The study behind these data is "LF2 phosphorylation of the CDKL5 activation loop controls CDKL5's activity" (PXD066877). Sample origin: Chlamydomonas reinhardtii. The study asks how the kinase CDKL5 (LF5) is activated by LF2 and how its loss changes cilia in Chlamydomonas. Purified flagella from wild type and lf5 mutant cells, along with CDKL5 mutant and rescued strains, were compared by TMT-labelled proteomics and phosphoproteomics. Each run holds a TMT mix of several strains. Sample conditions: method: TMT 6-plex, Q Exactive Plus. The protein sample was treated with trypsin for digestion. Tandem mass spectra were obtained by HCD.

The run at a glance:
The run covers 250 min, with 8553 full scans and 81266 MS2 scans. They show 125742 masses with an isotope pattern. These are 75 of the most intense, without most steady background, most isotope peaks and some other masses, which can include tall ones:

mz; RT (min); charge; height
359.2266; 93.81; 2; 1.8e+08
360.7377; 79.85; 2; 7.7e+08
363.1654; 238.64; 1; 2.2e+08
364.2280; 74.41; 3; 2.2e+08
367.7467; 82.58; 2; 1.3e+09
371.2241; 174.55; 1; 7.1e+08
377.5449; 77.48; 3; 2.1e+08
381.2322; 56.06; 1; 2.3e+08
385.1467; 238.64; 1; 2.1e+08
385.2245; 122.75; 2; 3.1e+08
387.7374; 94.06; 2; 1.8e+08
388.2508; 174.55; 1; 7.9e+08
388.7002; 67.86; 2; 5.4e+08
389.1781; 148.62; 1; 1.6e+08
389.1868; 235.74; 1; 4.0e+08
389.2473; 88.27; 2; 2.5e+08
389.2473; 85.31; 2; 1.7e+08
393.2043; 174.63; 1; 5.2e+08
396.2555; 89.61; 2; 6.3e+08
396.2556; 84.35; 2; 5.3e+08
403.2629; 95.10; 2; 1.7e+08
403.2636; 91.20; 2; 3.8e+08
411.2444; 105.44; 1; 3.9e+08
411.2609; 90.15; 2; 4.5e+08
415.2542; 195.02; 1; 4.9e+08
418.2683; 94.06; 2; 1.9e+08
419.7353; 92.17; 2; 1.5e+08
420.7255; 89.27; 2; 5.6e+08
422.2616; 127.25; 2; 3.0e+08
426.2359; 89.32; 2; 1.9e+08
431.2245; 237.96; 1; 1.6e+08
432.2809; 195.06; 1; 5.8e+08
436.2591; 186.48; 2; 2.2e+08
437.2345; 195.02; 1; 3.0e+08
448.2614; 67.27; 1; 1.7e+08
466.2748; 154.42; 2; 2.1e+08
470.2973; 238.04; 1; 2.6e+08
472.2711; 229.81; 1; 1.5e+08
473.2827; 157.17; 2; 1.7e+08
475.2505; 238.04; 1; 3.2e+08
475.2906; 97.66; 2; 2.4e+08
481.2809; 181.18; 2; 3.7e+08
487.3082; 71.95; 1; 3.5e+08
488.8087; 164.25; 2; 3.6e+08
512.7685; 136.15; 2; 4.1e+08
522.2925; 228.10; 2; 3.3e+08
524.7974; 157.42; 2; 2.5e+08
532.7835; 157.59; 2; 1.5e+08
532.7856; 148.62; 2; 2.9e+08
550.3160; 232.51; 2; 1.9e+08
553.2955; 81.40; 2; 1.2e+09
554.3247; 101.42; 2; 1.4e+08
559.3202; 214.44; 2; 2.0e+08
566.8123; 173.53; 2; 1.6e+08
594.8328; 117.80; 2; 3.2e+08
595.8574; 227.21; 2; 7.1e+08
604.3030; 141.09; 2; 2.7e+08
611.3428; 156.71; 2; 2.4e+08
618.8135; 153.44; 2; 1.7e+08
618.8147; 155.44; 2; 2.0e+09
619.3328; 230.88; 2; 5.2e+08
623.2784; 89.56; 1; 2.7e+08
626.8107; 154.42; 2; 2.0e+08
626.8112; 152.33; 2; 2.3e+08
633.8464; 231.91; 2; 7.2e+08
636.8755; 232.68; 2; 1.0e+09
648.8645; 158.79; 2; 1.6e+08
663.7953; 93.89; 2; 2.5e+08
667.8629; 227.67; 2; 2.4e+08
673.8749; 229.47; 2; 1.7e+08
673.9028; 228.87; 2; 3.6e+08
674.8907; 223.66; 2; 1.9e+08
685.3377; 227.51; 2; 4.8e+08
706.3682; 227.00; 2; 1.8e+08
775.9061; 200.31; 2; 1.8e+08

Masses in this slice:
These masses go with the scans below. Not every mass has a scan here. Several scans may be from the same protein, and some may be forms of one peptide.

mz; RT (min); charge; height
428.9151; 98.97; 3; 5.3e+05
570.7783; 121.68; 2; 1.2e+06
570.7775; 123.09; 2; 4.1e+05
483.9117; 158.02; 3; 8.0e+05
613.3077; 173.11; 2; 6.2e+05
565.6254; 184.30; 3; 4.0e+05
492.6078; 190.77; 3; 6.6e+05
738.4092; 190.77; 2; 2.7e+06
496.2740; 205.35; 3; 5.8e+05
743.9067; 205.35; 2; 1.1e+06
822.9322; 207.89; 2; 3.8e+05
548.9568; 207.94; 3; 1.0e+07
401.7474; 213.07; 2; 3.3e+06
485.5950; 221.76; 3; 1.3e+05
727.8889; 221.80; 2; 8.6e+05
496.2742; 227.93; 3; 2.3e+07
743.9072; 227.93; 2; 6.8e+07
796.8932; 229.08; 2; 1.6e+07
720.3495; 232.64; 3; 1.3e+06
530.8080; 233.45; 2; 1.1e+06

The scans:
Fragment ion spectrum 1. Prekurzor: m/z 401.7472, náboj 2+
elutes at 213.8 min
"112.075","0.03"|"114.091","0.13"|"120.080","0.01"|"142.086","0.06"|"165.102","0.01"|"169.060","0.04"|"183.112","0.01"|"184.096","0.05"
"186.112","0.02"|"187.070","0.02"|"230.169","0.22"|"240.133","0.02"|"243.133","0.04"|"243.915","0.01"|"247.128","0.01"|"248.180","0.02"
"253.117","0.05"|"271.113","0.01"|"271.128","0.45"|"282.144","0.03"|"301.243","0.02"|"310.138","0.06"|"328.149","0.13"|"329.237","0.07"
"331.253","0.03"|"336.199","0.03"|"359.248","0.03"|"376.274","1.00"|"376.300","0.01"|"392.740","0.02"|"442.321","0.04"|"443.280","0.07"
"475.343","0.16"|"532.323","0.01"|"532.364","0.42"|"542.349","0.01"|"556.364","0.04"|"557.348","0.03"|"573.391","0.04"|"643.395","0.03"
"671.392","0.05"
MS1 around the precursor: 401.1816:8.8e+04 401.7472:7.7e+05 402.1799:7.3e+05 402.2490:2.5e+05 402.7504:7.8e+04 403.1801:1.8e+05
Peaks accounted for: -
Leading candidate: no reliable match

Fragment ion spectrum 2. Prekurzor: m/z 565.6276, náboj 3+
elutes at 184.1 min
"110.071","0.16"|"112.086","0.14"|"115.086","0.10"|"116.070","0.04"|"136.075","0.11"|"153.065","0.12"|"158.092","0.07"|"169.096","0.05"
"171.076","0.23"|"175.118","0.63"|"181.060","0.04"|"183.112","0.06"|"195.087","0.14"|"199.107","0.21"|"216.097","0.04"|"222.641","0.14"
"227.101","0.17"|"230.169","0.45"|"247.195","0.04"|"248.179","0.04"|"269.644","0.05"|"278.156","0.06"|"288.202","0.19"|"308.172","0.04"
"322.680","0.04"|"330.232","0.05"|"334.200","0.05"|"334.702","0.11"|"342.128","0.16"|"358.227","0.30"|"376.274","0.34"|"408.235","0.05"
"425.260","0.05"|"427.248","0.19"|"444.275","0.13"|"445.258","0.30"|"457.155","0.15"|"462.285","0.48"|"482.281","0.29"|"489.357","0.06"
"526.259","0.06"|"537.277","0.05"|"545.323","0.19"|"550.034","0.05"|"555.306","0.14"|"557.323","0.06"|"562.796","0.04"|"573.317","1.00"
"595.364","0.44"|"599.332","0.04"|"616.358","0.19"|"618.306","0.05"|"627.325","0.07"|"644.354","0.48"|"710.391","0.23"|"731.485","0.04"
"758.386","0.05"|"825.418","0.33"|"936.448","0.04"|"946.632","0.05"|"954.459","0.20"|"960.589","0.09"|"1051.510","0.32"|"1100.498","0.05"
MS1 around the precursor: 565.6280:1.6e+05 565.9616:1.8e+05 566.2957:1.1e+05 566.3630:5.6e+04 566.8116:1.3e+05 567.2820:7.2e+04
Peaks accounted for: 175.118 y1+ | 288.202 y2+ | 425.260 y3+ | 482.281 y4+ | 595.364 y5+ | 710.391 y6+ | 825.418 y7+ | 954.459 y8+ | 1051.510 y9+ | 526.259 y9++ | 358.227 b1+ | 445.258 b2+ | 573.317 b3+ | 644.354 b4+ | 1100.498 b8+ | 158.092 y1-NH3+ | 408.235 y3-NH3+ | 936.448 y8-H2O+ | 427.248 b2-H2O+ | 555.306 b3-H2O+ | 627.325 b4-NH3+ | 330.232 a1+ | 545.323 a3+ | 616.358 a4+ | 169.096 int(AP) | 195.087 int(GH) | 199.107 int(PE-CO) | 216.097 int(SQ) | 227.101 int(PE) | 308.172 int(LGH) | 342.128 int(PED) | 457.155 int(PEDD) | 110.071 imm. H | 112.086 imm. R-NH3 | 230.169 whole tag
Leading candidate: (+229.16)-QSQAPEDDLGHLR - near certain
From: Flagellar associated protein (CHLRE_16g696050v5, A0A2K3CS70)

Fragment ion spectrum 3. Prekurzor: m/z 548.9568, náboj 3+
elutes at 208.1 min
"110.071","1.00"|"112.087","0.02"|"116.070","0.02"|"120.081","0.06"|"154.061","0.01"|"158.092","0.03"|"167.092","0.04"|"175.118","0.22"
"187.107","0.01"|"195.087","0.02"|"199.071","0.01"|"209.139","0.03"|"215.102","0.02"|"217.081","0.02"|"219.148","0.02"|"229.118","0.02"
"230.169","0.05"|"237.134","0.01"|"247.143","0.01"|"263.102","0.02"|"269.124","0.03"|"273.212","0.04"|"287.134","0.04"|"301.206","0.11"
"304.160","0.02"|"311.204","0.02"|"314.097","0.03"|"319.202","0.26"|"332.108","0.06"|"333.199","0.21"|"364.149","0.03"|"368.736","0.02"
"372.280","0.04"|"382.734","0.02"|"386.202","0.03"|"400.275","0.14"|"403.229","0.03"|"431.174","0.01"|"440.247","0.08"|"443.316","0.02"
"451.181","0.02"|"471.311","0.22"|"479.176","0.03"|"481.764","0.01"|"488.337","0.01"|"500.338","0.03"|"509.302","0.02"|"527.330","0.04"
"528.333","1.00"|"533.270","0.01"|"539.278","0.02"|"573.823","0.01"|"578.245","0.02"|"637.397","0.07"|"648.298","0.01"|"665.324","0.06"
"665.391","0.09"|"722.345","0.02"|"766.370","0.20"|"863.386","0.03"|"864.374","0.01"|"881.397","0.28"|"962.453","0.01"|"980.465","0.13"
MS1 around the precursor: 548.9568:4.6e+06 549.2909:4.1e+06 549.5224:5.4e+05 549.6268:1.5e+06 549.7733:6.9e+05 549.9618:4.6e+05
Peaks accounted for: 175.118 y1+ | 304.160 y2+ | 403.229 y3+ | 665.324 y5+ | 766.370 y6+ | 881.397 y7+ | 980.465 y8+ | 301.206 b1+ | 400.275 b2+ | 471.311 b3+ | 528.333 b4+ | 665.391 b5+ | 333.199 b5++ | 382.734 b6++ | 440.247 b7++ | 158.092 y1-NH3+ | 287.134 y2-NH3+ | 386.202 y3-NH3+ | 533.270 y4-NH3+ | 648.298 y5-NH3+ | 863.386 y7-H2O+ | 864.374 y7-NH3+ | 962.453 y8-H2O+ | 481.764 b8-H2O++ | 539.278 b9-H2O++ | 273.212 a1+ | 372.280 a2+ | 443.316 a3+ | 500.338 a4+ | 637.397 a5+ | 167.092 int(GH-CO) | 187.107 int(VD-CO) | 195.087 int(GH) | 199.071 int(DT-H2O) | 209.139 int(HV-CO) | 215.102 int(VD) | 217.081 int(DT) | 219.148 int(FV-CO) | 229.118 int(VE) | 237.134 int(HV) | 247.143 int(FV) | 263.102 int(DF) | 314.097 int(DTD-H2O) | 332.108 int(DTD) | 364.149 int(TDF) | 431.174 int(VDTD) | 479.176 int(DTDF) | 110.071 imm. H | 112.087 imm. R-NH3 | 120.081 imm. F | 230.169 whole tag
Leading candidate: (+229.16)-AVAGHVDTDFVER - near certain
From: Uncharacterized protein (CHLRE_17g721250v5, A0A2K3CQB1)

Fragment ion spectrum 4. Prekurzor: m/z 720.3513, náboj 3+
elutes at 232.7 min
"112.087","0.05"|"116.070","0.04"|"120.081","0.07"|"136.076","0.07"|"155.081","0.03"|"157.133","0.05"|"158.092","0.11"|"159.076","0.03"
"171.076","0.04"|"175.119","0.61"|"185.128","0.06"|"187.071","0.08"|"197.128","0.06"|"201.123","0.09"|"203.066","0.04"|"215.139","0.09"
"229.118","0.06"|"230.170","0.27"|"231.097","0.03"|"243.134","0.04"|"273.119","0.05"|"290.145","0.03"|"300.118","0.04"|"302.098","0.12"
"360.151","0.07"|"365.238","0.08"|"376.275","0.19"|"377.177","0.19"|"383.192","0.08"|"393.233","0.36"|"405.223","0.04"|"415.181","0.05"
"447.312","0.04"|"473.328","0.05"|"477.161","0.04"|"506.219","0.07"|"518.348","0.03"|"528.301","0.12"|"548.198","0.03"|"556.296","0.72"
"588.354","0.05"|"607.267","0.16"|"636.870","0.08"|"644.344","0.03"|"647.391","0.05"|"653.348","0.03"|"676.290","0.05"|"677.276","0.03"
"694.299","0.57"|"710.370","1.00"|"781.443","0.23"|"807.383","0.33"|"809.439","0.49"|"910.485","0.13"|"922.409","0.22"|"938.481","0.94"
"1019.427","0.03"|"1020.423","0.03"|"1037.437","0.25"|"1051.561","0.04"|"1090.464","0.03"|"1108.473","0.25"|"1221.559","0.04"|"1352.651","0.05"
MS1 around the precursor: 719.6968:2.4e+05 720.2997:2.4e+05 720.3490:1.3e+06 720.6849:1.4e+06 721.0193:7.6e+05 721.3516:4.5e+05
Peaks accounted for: 175.119 y1+ | 290.145 y2+ | 377.177 y3+ | 506.219 y4+ | 607.267 y5+ | 694.299 y6+ | 807.383 y7+ | 922.409 y8+ | 1037.437 y9+ | 1108.473 y10+ | 1221.559 y11+ | 393.233 b1+ | 556.296 b2+ | 653.348 b3+ | 710.370 b4+ | 809.439 b5+ | 938.481 b6+ | 1051.561 b7+ | 1352.651 b10+ | 158.092 y1-NH3+ | 273.119 y2-NH3+ | 360.151 y3-NH3+ | 676.290 y6-H2O+ | 677.276 y6-NH3+ | 1019.427 y9-H2O+ | 1090.464 y10-H2O+ | 365.238 a1+ | 528.301 a2+ | 781.443 a5+ | 910.485 a6+ | 155.081 int(PG) | 157.133 int(IA-CO) | 159.076 int(AD-CO) | 185.128 int(IA) | 187.071 int(AD) | 201.123 int(IS) | 203.066 int(SD) | 215.139 int(EI-CO) | 229.118 int(VE) | 231.097 int(TE) | 243.134 int(EI) | 302.098 int(ADD) | 383.192 int(PGVE) | 415.181 int(IADD) | 112.087 imm. R-NH3 | 136.076 imm. Y | 230.170 whole tag | 1020.423 y9-H2O+ isotope
Leading candidate: (+229.16)-YYPGVEIADDISTESDR - near certain
From: Uncharacterized protein (CHLRE_17g721250v5, A0A2K3CQB1)

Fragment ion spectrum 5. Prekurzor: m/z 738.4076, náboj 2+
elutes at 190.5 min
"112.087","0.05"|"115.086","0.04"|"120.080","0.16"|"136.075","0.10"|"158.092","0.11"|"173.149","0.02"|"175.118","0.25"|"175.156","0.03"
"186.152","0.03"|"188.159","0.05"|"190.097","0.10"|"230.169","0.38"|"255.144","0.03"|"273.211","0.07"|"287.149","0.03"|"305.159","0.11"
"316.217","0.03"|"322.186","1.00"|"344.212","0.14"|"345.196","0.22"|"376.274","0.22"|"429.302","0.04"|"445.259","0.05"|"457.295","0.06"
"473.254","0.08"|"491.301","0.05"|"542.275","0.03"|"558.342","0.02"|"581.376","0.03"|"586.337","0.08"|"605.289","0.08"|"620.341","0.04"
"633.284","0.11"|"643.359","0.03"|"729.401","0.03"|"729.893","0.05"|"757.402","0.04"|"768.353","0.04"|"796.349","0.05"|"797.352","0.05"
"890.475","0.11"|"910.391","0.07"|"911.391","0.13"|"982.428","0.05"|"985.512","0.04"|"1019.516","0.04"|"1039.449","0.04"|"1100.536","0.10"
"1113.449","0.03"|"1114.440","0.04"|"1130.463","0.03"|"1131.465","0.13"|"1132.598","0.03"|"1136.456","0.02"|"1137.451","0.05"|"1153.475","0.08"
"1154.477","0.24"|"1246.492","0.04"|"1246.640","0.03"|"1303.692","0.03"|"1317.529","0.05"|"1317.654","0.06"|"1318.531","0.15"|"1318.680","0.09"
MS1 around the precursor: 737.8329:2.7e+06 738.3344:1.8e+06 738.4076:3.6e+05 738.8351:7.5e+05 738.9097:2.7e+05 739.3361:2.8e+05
Peaks accounted for: 376.274 y1+ | 491.301 y2+ | 620.341 y3+ | 890.475 y7+ | 1019.516 y8+ | 1132.598 y9+ | 344.212 b1+ | 457.295 b2+ | 586.337 b3+ | 643.359 b4+ | 757.402 b6+ | 985.512 b8+ | 1100.536 b9+ | 316.217 a1+ | 429.302 a2+ | 558.342 a3+ | 729.401 precursor-H2O++ | 729.893 precursor-NH3++ | 230.169 whole tag
Leading candidate: (+229.16)-NLEGGGVEDK(+229.16) - near certain
From: Uncharacterized protein (CHLRE_16g657550v5, A0A2K3CTA4)
Further peaks fit a co-eluting peptide: (+229.16)-DQC(+57.02)YNAGDFR (2+, m/z 737.83): 175.118 y1+ | 322.186 y2+ | 473.254 b2+ | 633.284 b3+ | 796.349 b4+ | 910.391 b5+ | 1130.463 y9+ | 1153.475 b8+

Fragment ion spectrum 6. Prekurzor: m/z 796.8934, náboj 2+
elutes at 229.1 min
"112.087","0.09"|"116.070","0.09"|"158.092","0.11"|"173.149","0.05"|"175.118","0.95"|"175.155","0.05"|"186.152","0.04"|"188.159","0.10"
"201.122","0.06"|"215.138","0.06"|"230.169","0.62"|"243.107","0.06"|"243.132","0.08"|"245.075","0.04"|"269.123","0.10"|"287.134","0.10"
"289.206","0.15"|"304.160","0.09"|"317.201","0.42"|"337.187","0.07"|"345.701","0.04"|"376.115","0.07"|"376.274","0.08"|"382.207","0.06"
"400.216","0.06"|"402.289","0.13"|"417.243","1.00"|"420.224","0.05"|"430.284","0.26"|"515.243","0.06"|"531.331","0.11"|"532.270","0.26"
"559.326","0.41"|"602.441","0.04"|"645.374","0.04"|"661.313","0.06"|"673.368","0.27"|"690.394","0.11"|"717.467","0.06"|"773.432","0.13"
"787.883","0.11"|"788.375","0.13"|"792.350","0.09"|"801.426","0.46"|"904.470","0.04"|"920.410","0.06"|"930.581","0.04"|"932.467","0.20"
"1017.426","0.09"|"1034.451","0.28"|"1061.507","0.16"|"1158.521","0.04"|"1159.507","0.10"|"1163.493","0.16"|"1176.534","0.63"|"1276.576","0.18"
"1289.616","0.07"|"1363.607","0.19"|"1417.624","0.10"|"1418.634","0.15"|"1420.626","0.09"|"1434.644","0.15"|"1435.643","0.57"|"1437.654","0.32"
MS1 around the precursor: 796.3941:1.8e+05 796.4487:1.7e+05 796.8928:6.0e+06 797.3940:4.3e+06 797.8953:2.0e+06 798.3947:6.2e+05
Peaks accounted for: 175.118 y1+ | 304.160 y2+ | 417.243 y3+ | 532.270 y4+ | 661.313 y5+ | 792.350 y6+ | 920.410 y7+ | 1034.451 y8+ | 1163.493 y9+ | 1276.576 y10+ | 317.201 b1+ | 430.284 b2+ | 559.326 b3+ | 673.368 b4+ | 801.426 b5+ | 932.467 b6+ | 1061.507 b7+ | 1176.534 b8+ | 1289.616 b9+ | 158.092 y1-NH3+ | 287.134 y2-NH3+ | 400.216 y3-NH3+ | 515.243 y4-NH3+ | 1017.426 y8-NH3+ | 1158.521 b8-H2O+ | 1159.507 b8-NH3+ | 289.206 a1+ | 402.289 a2+ | 531.331 a3+ | 645.374 a4+ | 773.432 a5+ | 904.470 a6+ | 787.883 precursor-H2O++ | 788.375 precursor-NH3++ | 215.138 int(LE-CO) | 243.107 int(NQ) | 243.132 int(LE) | 245.075 int(ED) | 376.115 int(MED) | 112.087 imm. R-NH3 | 230.169 whole tag
Leading candidate: (+229.16)-SLENQMEDLER - near certain
From: Uncharacterized protein (CHLRE_17g721250v5, A0A2K3CQB1)

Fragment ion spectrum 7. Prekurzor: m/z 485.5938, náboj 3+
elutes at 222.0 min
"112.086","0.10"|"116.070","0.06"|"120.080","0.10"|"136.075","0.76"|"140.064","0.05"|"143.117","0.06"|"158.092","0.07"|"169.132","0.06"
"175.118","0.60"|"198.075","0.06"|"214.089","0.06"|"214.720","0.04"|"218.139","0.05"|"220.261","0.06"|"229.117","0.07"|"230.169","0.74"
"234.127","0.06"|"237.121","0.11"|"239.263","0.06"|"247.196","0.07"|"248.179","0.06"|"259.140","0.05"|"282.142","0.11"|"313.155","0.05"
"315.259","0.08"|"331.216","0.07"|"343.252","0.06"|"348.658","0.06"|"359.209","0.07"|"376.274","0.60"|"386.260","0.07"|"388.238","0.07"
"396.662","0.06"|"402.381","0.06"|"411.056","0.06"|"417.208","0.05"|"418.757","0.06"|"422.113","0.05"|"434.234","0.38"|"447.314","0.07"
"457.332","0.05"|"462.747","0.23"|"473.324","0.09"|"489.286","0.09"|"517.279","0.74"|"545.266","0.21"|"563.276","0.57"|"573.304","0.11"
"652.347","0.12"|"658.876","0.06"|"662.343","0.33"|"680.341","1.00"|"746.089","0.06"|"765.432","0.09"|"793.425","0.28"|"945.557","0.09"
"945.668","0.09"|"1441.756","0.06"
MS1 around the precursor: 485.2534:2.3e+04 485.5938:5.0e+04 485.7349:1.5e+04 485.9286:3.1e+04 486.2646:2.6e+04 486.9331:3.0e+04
Peaks accounted for: 175.118 y1+ | 434.234 y4+ | 563.276 y5+ | 282.142 y5++ | 662.343 y6+ | 331.216 b1+ | 388.238 b2+ | 517.279 b3+ | 680.341 b4+ | 793.425 b5+ | 158.092 y1-NH3+ | 259.140 y2-NH3+ | 417.208 y4-NH3+ | 545.266 y5-H2O+ | 489.286 a3+ | 652.347 a4+ | 765.432 a5+ | 229.117 int(VE) | 112.086 imm. R-NH3 | 136.075 imm. Y | 230.169 whole tag
Leading candidate: (+229.16)-TGEYLVEASTR - near certain
From: Uncharacterized protein (CHLRE_11g469000v5, A8JC52)

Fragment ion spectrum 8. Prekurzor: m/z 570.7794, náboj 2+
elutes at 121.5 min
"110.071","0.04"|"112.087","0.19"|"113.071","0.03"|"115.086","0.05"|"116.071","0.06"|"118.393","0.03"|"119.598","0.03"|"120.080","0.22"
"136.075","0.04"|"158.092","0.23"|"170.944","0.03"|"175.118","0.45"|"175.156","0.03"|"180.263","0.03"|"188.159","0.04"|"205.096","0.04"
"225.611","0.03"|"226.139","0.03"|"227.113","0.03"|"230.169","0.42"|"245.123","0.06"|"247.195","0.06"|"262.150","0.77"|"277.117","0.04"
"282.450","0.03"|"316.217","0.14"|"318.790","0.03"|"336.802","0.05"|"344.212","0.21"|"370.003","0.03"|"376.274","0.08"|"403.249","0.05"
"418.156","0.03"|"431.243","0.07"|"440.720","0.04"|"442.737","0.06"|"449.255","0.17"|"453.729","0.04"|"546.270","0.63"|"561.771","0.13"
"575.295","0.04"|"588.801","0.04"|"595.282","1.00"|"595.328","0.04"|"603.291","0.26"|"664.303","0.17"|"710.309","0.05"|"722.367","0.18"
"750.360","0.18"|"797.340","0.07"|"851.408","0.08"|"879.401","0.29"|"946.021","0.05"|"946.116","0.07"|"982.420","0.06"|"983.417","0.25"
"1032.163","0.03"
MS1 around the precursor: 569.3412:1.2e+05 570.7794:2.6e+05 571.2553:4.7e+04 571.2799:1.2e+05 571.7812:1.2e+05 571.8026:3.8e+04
Peaks accounted for: 175.118 y1+ | 262.150 y2+ | 595.282 y5+ | 710.309 y6+ | 797.340 y7+ | 344.212 b1+ | 431.243 b2+ | 546.270 b3+ | 603.291 b4+ | 750.360 b5+ | 879.401 b6+ | 158.092 y1-NH3+ | 245.123 y2-NH3+ | 316.217 a1+ | 403.249 a2+ | 575.295 a4+ | 722.367 a5+ | 851.408 a6+ | 561.771 precursor-H2O++ | 205.096 int(GF) | 277.117 int(FE) | 112.087 imm. R-NH3 | 120.080 imm. F | 230.169 whole tag
Leading candidate: (+229.16)-NSN(+0.98)GFESR - near certain
From: Uncharacterized protein (CHLRE_16g657550v5, A0A2K3CTA4)

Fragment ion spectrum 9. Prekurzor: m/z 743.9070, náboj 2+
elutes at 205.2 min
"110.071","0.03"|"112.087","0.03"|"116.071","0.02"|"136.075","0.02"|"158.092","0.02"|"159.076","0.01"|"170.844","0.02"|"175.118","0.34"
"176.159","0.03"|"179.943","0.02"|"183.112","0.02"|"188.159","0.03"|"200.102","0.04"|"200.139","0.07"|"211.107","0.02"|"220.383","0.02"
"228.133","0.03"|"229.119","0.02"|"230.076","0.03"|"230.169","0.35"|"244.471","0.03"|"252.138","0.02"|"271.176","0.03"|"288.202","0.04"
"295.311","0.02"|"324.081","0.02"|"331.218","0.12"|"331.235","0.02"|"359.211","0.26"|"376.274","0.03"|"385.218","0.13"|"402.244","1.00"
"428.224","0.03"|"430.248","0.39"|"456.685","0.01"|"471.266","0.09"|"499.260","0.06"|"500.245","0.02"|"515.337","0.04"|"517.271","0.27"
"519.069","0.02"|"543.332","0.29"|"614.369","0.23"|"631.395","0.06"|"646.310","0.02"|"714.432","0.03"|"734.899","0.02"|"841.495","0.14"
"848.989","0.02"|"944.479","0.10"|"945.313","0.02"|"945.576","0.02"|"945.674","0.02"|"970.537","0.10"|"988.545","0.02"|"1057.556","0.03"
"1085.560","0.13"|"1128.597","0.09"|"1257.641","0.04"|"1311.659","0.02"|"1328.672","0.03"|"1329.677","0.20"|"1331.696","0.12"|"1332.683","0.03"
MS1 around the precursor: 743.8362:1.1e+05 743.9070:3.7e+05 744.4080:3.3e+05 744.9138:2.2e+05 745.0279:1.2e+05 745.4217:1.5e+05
Peaks accounted for: 175.118 y1+ | 288.202 y2+ | 402.244 y3+ | 517.271 y4+ | 646.310 y5+ | 944.479 y8+ | 1057.556 y9+ | 1128.597 y10+ | 359.211 b1+ | 430.248 b2+ | 543.332 b3+ | 614.369 b4+ | 841.495 b6+ | 970.537 b7+ | 1085.560 b8+ | 158.092 y1-NH3+ | 271.176 y2-NH3+ | 385.218 y3-NH3+ | 499.260 y4-H2O+ | 500.245 y4-NH3+ | 331.218 a1+ | 515.337 a3+ | 734.899 precursor-H2O++ | 200.102 int(AQ) | 200.139 int(QV-CO) | 211.107 int(VE-H2O) | 228.133 int(QV) | 229.119 int(VE) | 230.076 int(DN) | 112.087 imm. R-NH3 | 230.169 whole tag
Leading candidate: (+229.16)-EAIAQVEDNIR - near certain
From: Uncharacterized protein (CHLRE_17g721250v5, A0A2K3CQB1)

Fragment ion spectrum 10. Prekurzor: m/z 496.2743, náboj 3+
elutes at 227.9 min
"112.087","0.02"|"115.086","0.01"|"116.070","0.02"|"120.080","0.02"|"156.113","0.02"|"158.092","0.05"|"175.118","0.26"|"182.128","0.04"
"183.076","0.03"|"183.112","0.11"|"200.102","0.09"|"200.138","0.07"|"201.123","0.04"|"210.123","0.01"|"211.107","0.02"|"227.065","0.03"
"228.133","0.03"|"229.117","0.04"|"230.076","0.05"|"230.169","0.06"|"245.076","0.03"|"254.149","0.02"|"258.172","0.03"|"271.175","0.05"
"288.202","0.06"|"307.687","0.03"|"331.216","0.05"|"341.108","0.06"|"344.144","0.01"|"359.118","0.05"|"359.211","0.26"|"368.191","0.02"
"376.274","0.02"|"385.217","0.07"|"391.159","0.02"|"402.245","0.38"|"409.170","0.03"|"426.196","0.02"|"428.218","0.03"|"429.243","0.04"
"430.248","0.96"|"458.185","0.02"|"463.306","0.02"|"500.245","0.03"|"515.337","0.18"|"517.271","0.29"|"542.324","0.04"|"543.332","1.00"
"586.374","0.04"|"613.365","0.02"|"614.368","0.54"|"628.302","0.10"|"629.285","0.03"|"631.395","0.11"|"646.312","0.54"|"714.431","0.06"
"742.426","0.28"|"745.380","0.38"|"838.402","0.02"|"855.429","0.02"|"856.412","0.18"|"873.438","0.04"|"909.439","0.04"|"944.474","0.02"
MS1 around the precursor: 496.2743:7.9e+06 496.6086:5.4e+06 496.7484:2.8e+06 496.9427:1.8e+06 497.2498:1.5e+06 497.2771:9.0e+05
Same neutral mass as scan 9, at another charge, but 23 min later. The peaks in common include that scan's b3+, b4+, y1+, y2+, y3+, y4+, y5+ and y8+.
Peaks accounted for: 175.118 y1+ | 288.202 y2+ | 402.245 y3+ | 517.271 y4+ | 646.312 y5+ | 745.380 y6+ | 873.438 y7+ | 944.474 y8+ | 359.211 b1+ | 430.248 b2+ | 543.332 b3+ | 614.368 b4+ | 742.426 b5+ | 158.092 y1-NH3+ | 271.175 y2-NH3+ | 385.217 y3-NH3+ | 500.245 y4-NH3+ | 628.302 y5-H2O+ | 629.285 y5-NH3+ | 855.429 y7-H2O+ | 856.412 y7-NH3+ | 428.218 y7-H2O++ | 331.216 a1+ | 515.337 a3+ | 586.374 a4+ | 714.431 a5+ | 200.102 int(AQ) | 200.138 int(QV-CO) | 201.123 int(VE-CO) | 211.107 int(VE-H2O) | 227.065 int(ED-H2O) | 228.133 int(QV) | 229.117 int(VE) | 230.076 int(DN) | 245.076 int(ED) | 341.108 int(EDN-H2O) | 344.144 int(VED) | 359.118 int(EDN) | 458.185 int(VEDN) | 112.087 imm. R-NH3 | 230.169 whole tag
Leading candidate: (+229.16)-EAIAQVEDNIR - near certain
From: Uncharacterized protein (CHLRE_17g721250v5, A0A2K3CQB1)

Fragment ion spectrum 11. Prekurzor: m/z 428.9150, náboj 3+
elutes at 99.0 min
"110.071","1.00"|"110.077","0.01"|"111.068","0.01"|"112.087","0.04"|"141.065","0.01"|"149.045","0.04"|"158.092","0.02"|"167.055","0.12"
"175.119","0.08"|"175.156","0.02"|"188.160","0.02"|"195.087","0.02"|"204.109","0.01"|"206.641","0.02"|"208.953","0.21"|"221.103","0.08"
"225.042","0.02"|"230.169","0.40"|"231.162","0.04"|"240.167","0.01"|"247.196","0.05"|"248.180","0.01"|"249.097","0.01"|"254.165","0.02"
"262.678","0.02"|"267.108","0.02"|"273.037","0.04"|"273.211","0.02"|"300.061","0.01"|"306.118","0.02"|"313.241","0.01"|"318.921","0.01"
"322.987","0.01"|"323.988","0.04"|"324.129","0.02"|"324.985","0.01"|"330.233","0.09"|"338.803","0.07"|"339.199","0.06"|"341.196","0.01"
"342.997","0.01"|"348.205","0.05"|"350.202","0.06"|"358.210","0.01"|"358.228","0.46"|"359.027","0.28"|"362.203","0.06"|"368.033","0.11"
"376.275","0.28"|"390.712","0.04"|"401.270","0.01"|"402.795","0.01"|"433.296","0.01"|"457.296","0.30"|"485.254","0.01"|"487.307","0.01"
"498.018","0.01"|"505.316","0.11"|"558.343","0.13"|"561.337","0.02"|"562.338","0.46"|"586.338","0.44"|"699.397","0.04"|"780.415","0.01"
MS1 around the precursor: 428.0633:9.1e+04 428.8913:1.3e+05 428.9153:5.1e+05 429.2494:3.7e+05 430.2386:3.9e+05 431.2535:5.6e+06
Peaks accounted for: 376.275 y1+ | 505.316 y2+ | 562.338 y3+ | 699.397 y4+ | 350.202 y4++ | 358.228 b1+ | 457.296 b2+ | 586.338 b3+ | 362.203 b4++ | 780.415 b5+ | 390.712 b5++ | 487.307 y2-H2O+ | 341.196 y4-H2O++ | 330.233 a1+ | 558.343 a3+ | 195.087 int(HG) | 249.097 int(EH-H2O) | 267.108 int(EH) | 306.118 int(EHG-H2O) | 324.129 int(EHG) | 110.071 imm. H | 230.169 whole tag
Leading candidate: (+229.16)-QVEHGEK(+229.16) - near certain
From: Flagellar associated protein (CHLRE_16g696050v5, A0A2K3CS70)

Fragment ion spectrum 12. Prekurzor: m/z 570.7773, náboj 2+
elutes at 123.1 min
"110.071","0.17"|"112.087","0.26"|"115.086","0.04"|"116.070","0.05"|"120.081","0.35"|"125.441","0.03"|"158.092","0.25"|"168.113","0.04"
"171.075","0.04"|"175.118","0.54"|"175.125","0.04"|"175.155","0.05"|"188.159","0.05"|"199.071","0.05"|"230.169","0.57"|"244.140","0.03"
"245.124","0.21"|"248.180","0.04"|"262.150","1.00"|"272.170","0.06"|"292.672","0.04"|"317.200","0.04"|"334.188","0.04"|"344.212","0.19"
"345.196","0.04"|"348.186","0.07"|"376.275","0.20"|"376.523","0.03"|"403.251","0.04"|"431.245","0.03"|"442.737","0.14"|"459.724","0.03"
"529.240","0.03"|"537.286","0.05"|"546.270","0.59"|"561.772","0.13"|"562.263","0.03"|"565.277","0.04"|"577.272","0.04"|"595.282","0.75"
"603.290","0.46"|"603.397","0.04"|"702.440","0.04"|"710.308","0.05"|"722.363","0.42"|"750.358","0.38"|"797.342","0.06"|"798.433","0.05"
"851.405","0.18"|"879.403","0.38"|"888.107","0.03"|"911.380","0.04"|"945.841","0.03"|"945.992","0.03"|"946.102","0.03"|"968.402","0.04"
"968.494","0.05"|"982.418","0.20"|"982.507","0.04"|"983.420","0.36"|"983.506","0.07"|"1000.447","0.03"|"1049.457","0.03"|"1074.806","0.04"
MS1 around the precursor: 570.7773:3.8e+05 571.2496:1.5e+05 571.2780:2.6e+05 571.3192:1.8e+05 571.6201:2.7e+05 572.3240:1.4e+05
Same precursor as scan 8, but 2 min later. Shared peaks include scan 8's b4+, b5+, b6+, y1+, y2+, y5+, y6+ and y7+.
Peaks accounted for: 175.118 y1+ | 262.150 y2+ | 595.282 y5+ | 710.308 y6+ | 797.342 y7+ | 344.212 b1+ | 431.245 b2+ | 546.270 b3+ | 603.290 b4+ | 750.358 b5+ | 879.403 b6+ | 158.092 y1-NH3+ | 244.140 y2-H2O+ | 245.124 y2-NH3+ | 577.272 y5-H2O+ | 529.240 b3-NH3+ | 403.251 a2+ | 722.363 a5+ | 851.405 a6+ | 561.772 precursor-H2O++ | 562.263 precursor-NH3++ | 112.087 imm. R-NH3 | 120.081 imm. F | 230.169 whole tag
Leading candidate: (+229.16)-NSN(+0.98)GFESR - near certain
From: Uncharacterized protein (CHLRE_16g657550v5, A0A2K3CTA4)

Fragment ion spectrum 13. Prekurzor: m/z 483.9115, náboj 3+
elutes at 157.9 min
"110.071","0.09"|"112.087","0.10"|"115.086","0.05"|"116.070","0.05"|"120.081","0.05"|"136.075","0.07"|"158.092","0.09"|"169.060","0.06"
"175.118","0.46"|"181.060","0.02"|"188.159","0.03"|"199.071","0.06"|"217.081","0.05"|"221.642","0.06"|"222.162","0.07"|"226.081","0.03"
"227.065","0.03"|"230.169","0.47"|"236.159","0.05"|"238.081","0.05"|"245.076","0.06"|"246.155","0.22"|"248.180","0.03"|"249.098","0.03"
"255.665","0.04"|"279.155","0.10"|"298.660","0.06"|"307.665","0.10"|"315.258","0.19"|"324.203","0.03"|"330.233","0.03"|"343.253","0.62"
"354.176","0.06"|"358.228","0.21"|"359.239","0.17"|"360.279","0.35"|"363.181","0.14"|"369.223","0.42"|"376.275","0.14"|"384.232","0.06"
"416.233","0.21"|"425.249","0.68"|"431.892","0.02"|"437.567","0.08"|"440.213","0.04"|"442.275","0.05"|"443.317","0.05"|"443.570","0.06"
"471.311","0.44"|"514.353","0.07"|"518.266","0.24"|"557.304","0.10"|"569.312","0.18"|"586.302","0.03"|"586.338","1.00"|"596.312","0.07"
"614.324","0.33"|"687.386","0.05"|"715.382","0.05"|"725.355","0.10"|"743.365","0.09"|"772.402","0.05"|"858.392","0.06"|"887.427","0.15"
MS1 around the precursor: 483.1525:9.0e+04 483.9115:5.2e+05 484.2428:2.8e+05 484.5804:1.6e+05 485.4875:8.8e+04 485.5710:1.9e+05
Peaks accounted for: -
Leading candidate: unidentified

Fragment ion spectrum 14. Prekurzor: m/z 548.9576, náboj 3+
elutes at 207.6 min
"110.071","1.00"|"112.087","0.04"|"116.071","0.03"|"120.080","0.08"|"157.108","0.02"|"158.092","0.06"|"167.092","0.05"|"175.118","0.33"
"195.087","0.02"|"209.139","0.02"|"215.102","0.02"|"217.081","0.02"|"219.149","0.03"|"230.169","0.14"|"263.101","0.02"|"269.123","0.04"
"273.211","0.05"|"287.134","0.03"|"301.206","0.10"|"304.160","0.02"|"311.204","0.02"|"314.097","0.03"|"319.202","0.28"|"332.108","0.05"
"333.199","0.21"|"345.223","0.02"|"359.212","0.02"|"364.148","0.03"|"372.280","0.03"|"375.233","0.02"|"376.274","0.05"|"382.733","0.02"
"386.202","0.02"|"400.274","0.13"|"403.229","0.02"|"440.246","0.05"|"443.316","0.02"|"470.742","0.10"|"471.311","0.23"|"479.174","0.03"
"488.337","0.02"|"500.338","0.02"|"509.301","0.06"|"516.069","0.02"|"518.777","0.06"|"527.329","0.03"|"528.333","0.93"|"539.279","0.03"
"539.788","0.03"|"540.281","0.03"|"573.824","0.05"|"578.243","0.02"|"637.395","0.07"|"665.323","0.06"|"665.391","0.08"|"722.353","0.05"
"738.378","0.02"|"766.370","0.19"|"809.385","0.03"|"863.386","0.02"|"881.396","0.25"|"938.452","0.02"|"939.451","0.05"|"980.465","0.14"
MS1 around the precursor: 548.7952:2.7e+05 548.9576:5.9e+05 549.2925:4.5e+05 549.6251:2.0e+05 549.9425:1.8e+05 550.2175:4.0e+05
Same precursor as scan 3. The peaks in common include scan 3's b7++, y1+, y2+, y3+, y5+, y6+, y7+ and y8+.
Peaks accounted for: 175.118 y1+ | 304.160 y2+ | 403.229 y3+ | 665.323 y5+ | 766.370 y6+ | 881.396 y7+ | 980.465 y8+ | 301.206 b1+ | 400.274 b2+ | 471.311 b3+ | 528.333 b4+ | 665.391 b5+ | 333.199 b5++ | 382.733 b6++ | 440.246 b7++ | 157.108 y1-H2O+ | 158.092 y1-NH3+ | 287.134 y2-NH3+ | 386.202 y3-NH3+ | 863.386 y7-H2O+ | 539.279 b9-H2O++ | 273.211 a1+ | 372.280 a2+ | 443.316 a3+ | 500.338 a4+ | 637.395 a5+ | 167.092 int(GH-CO) | 195.087 int(GH) | 215.102 int(VD) | 217.081 int(DT) | 263.101 int(DF) | 314.097 int(DTD-H2O) | 332.108 int(DTD) | 364.148 int(TDF) | 479.174 int(DTDF) | 110.071 imm. H | 112.087 imm. R-NH3 | 120.080 imm. F | 230.169 whole tag
Leading candidate: (+229.16)-AVAGHVDTDFVER - near certain
From: Uncharacterized protein (CHLRE_17g721250v5, A0A2K3CQB1)

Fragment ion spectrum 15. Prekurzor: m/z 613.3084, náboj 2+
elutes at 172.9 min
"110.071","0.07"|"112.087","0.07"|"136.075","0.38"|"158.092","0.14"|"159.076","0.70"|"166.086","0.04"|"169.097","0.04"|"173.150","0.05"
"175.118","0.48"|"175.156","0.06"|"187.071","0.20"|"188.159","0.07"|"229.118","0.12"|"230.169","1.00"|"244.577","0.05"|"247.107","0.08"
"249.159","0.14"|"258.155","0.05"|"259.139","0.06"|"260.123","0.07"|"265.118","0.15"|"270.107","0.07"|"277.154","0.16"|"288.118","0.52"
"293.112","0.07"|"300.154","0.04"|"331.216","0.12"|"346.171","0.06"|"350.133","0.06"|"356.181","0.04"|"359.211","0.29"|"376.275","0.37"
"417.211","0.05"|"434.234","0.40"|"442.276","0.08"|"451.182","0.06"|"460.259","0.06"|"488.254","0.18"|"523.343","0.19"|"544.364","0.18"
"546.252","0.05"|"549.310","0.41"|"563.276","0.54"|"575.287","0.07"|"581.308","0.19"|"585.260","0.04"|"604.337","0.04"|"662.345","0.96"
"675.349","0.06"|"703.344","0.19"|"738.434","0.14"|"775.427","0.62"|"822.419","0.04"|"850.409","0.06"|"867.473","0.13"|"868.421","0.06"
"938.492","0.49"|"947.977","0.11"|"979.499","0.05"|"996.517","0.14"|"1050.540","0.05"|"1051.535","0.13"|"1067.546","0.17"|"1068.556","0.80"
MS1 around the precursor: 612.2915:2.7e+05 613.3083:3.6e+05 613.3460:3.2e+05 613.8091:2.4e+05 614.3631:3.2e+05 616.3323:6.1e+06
Relative to scan 7, the neutral mass is about 229.16 Da lighter. The peaks in common include scan 7's y1+, y4+, y5+ and y6+. Moved by the same mass: scan 7's b2+ to 159.076, b3+ to 288.118, b4+ to 451.182.
Peaks accounted for: 175.118 y1+ | 434.234 y4+ | 563.276 y5+ | 662.345 y6+ | 775.427 y7+ | 938.492 y8+ | 159.076 b2+ | 288.118 b3+ | 451.182 b4+ | 158.092 y1-NH3+ | 258.155 y2-H2O+ | 259.139 y2-NH3+ | 346.171 y3-NH3+ | 417.211 y4-NH3+ | 270.107 b3-H2O+ | 546.252 b5-H2O+ | 260.123 a3+ | 187.071 int(GE) | 229.118 int(VE) | 249.159 int(YL-CO) | 265.118 int(EY-CO) | 277.154 int(YL) | 293.112 int(EY) | 300.154 int(VEA) | 350.133 int(GEY) | 112.087 imm. R-NH3 | 136.075 imm. Y
Leading candidate: TGEYLVEASTR - near certain
From: Uncharacterized protein (CHLRE_11g469000v5, A8JC52)

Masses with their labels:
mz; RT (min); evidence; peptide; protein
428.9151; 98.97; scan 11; (+229.16)-QVEHGEK(+229.16); Flagellar associated protein (A0A2K3CS70)
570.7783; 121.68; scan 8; (+229.16)-NSN(+0.98)GFESR; Uncharacterized protein (A0A2K3CTA4)
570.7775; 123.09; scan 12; (+229.16)-NSN(+0.98)GFESR; Uncharacterized protein (A0A2K3CTA4)
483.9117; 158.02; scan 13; not assigned; -
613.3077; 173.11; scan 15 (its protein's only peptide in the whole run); TGEYLVEASTR; Uncharacterized protein (A8JC52) (rests on one peptide)
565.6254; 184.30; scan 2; (+229.16)-QSQAPEDDLGHLR; Flagellar associated protein (A0A2K3CS70)
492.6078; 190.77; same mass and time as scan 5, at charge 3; (+229.16)-NLEGGGVEDK(+229.16); Uncharacterized protein (A0A2K3CTA4)
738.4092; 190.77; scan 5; (+229.16)-NLEGGGVEDK(+229.16); Uncharacterized protein (A0A2K3CTA4)
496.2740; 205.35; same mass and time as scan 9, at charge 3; (+229.16)-EAIAQVEDNIR; Uncharacterized protein (A0A2K3CQB1)
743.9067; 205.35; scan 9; (+229.16)-EAIAQVEDNIR; Uncharacterized protein (A0A2K3CQB1)
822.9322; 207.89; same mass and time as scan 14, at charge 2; (+229.16)-AVAGHVDTDFVER; Uncharacterized protein (A0A2K3CQB1)
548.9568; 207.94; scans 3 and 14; (+229.16)-AVAGHVDTDFVER; Uncharacterized protein (A0A2K3CQB1)
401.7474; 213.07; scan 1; not assigned; -
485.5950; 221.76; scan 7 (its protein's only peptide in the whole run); (+229.16)-TGEYLVEASTR; Uncharacterized protein (A8JC52) (rests on one peptide)
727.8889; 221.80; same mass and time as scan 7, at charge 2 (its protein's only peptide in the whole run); (+229.16)-TGEYLVEASTR; Uncharacterized protein (A8JC52) (rests on one peptide)
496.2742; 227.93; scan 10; (+229.16)-EAIAQVEDNIR; Uncharacterized protein (A0A2K3CQB1)
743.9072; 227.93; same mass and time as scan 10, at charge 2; (+229.16)-EAIAQVEDNIR; Uncharacterized protein (A0A2K3CQB1)
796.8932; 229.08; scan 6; (+229.16)-SLENQMEDLER; Uncharacterized protein (A0A2K3CQB1)
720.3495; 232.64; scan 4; (+229.16)-YYPGVEIADDISTESDR; Uncharacterized protein (A0A2K3CQB1)
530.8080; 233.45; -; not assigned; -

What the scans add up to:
- Scans 2 and 11: 2 peptides of Flagellar associated protein (CHLRE_16g696050v5, A0A2K3CS70). These scans cover residues 576-582 and 699-711 of its 1690 residues.
- Scans 3, 4, 6, 9, 10 and 14: 4 peptides of Uncharacterized protein (CHLRE_17g721250v5, A0A2K3CQB1). These scans cover residues 46-62, 167-179 and 183-204 of its 443 residues.
- Scans 5, 8 and 12: 2 peptides of Uncharacterized protein (CHLRE_16g657550v5, A0A2K3CTA4). These scans cover residues 229-238 and 462-469 of its 588 residues.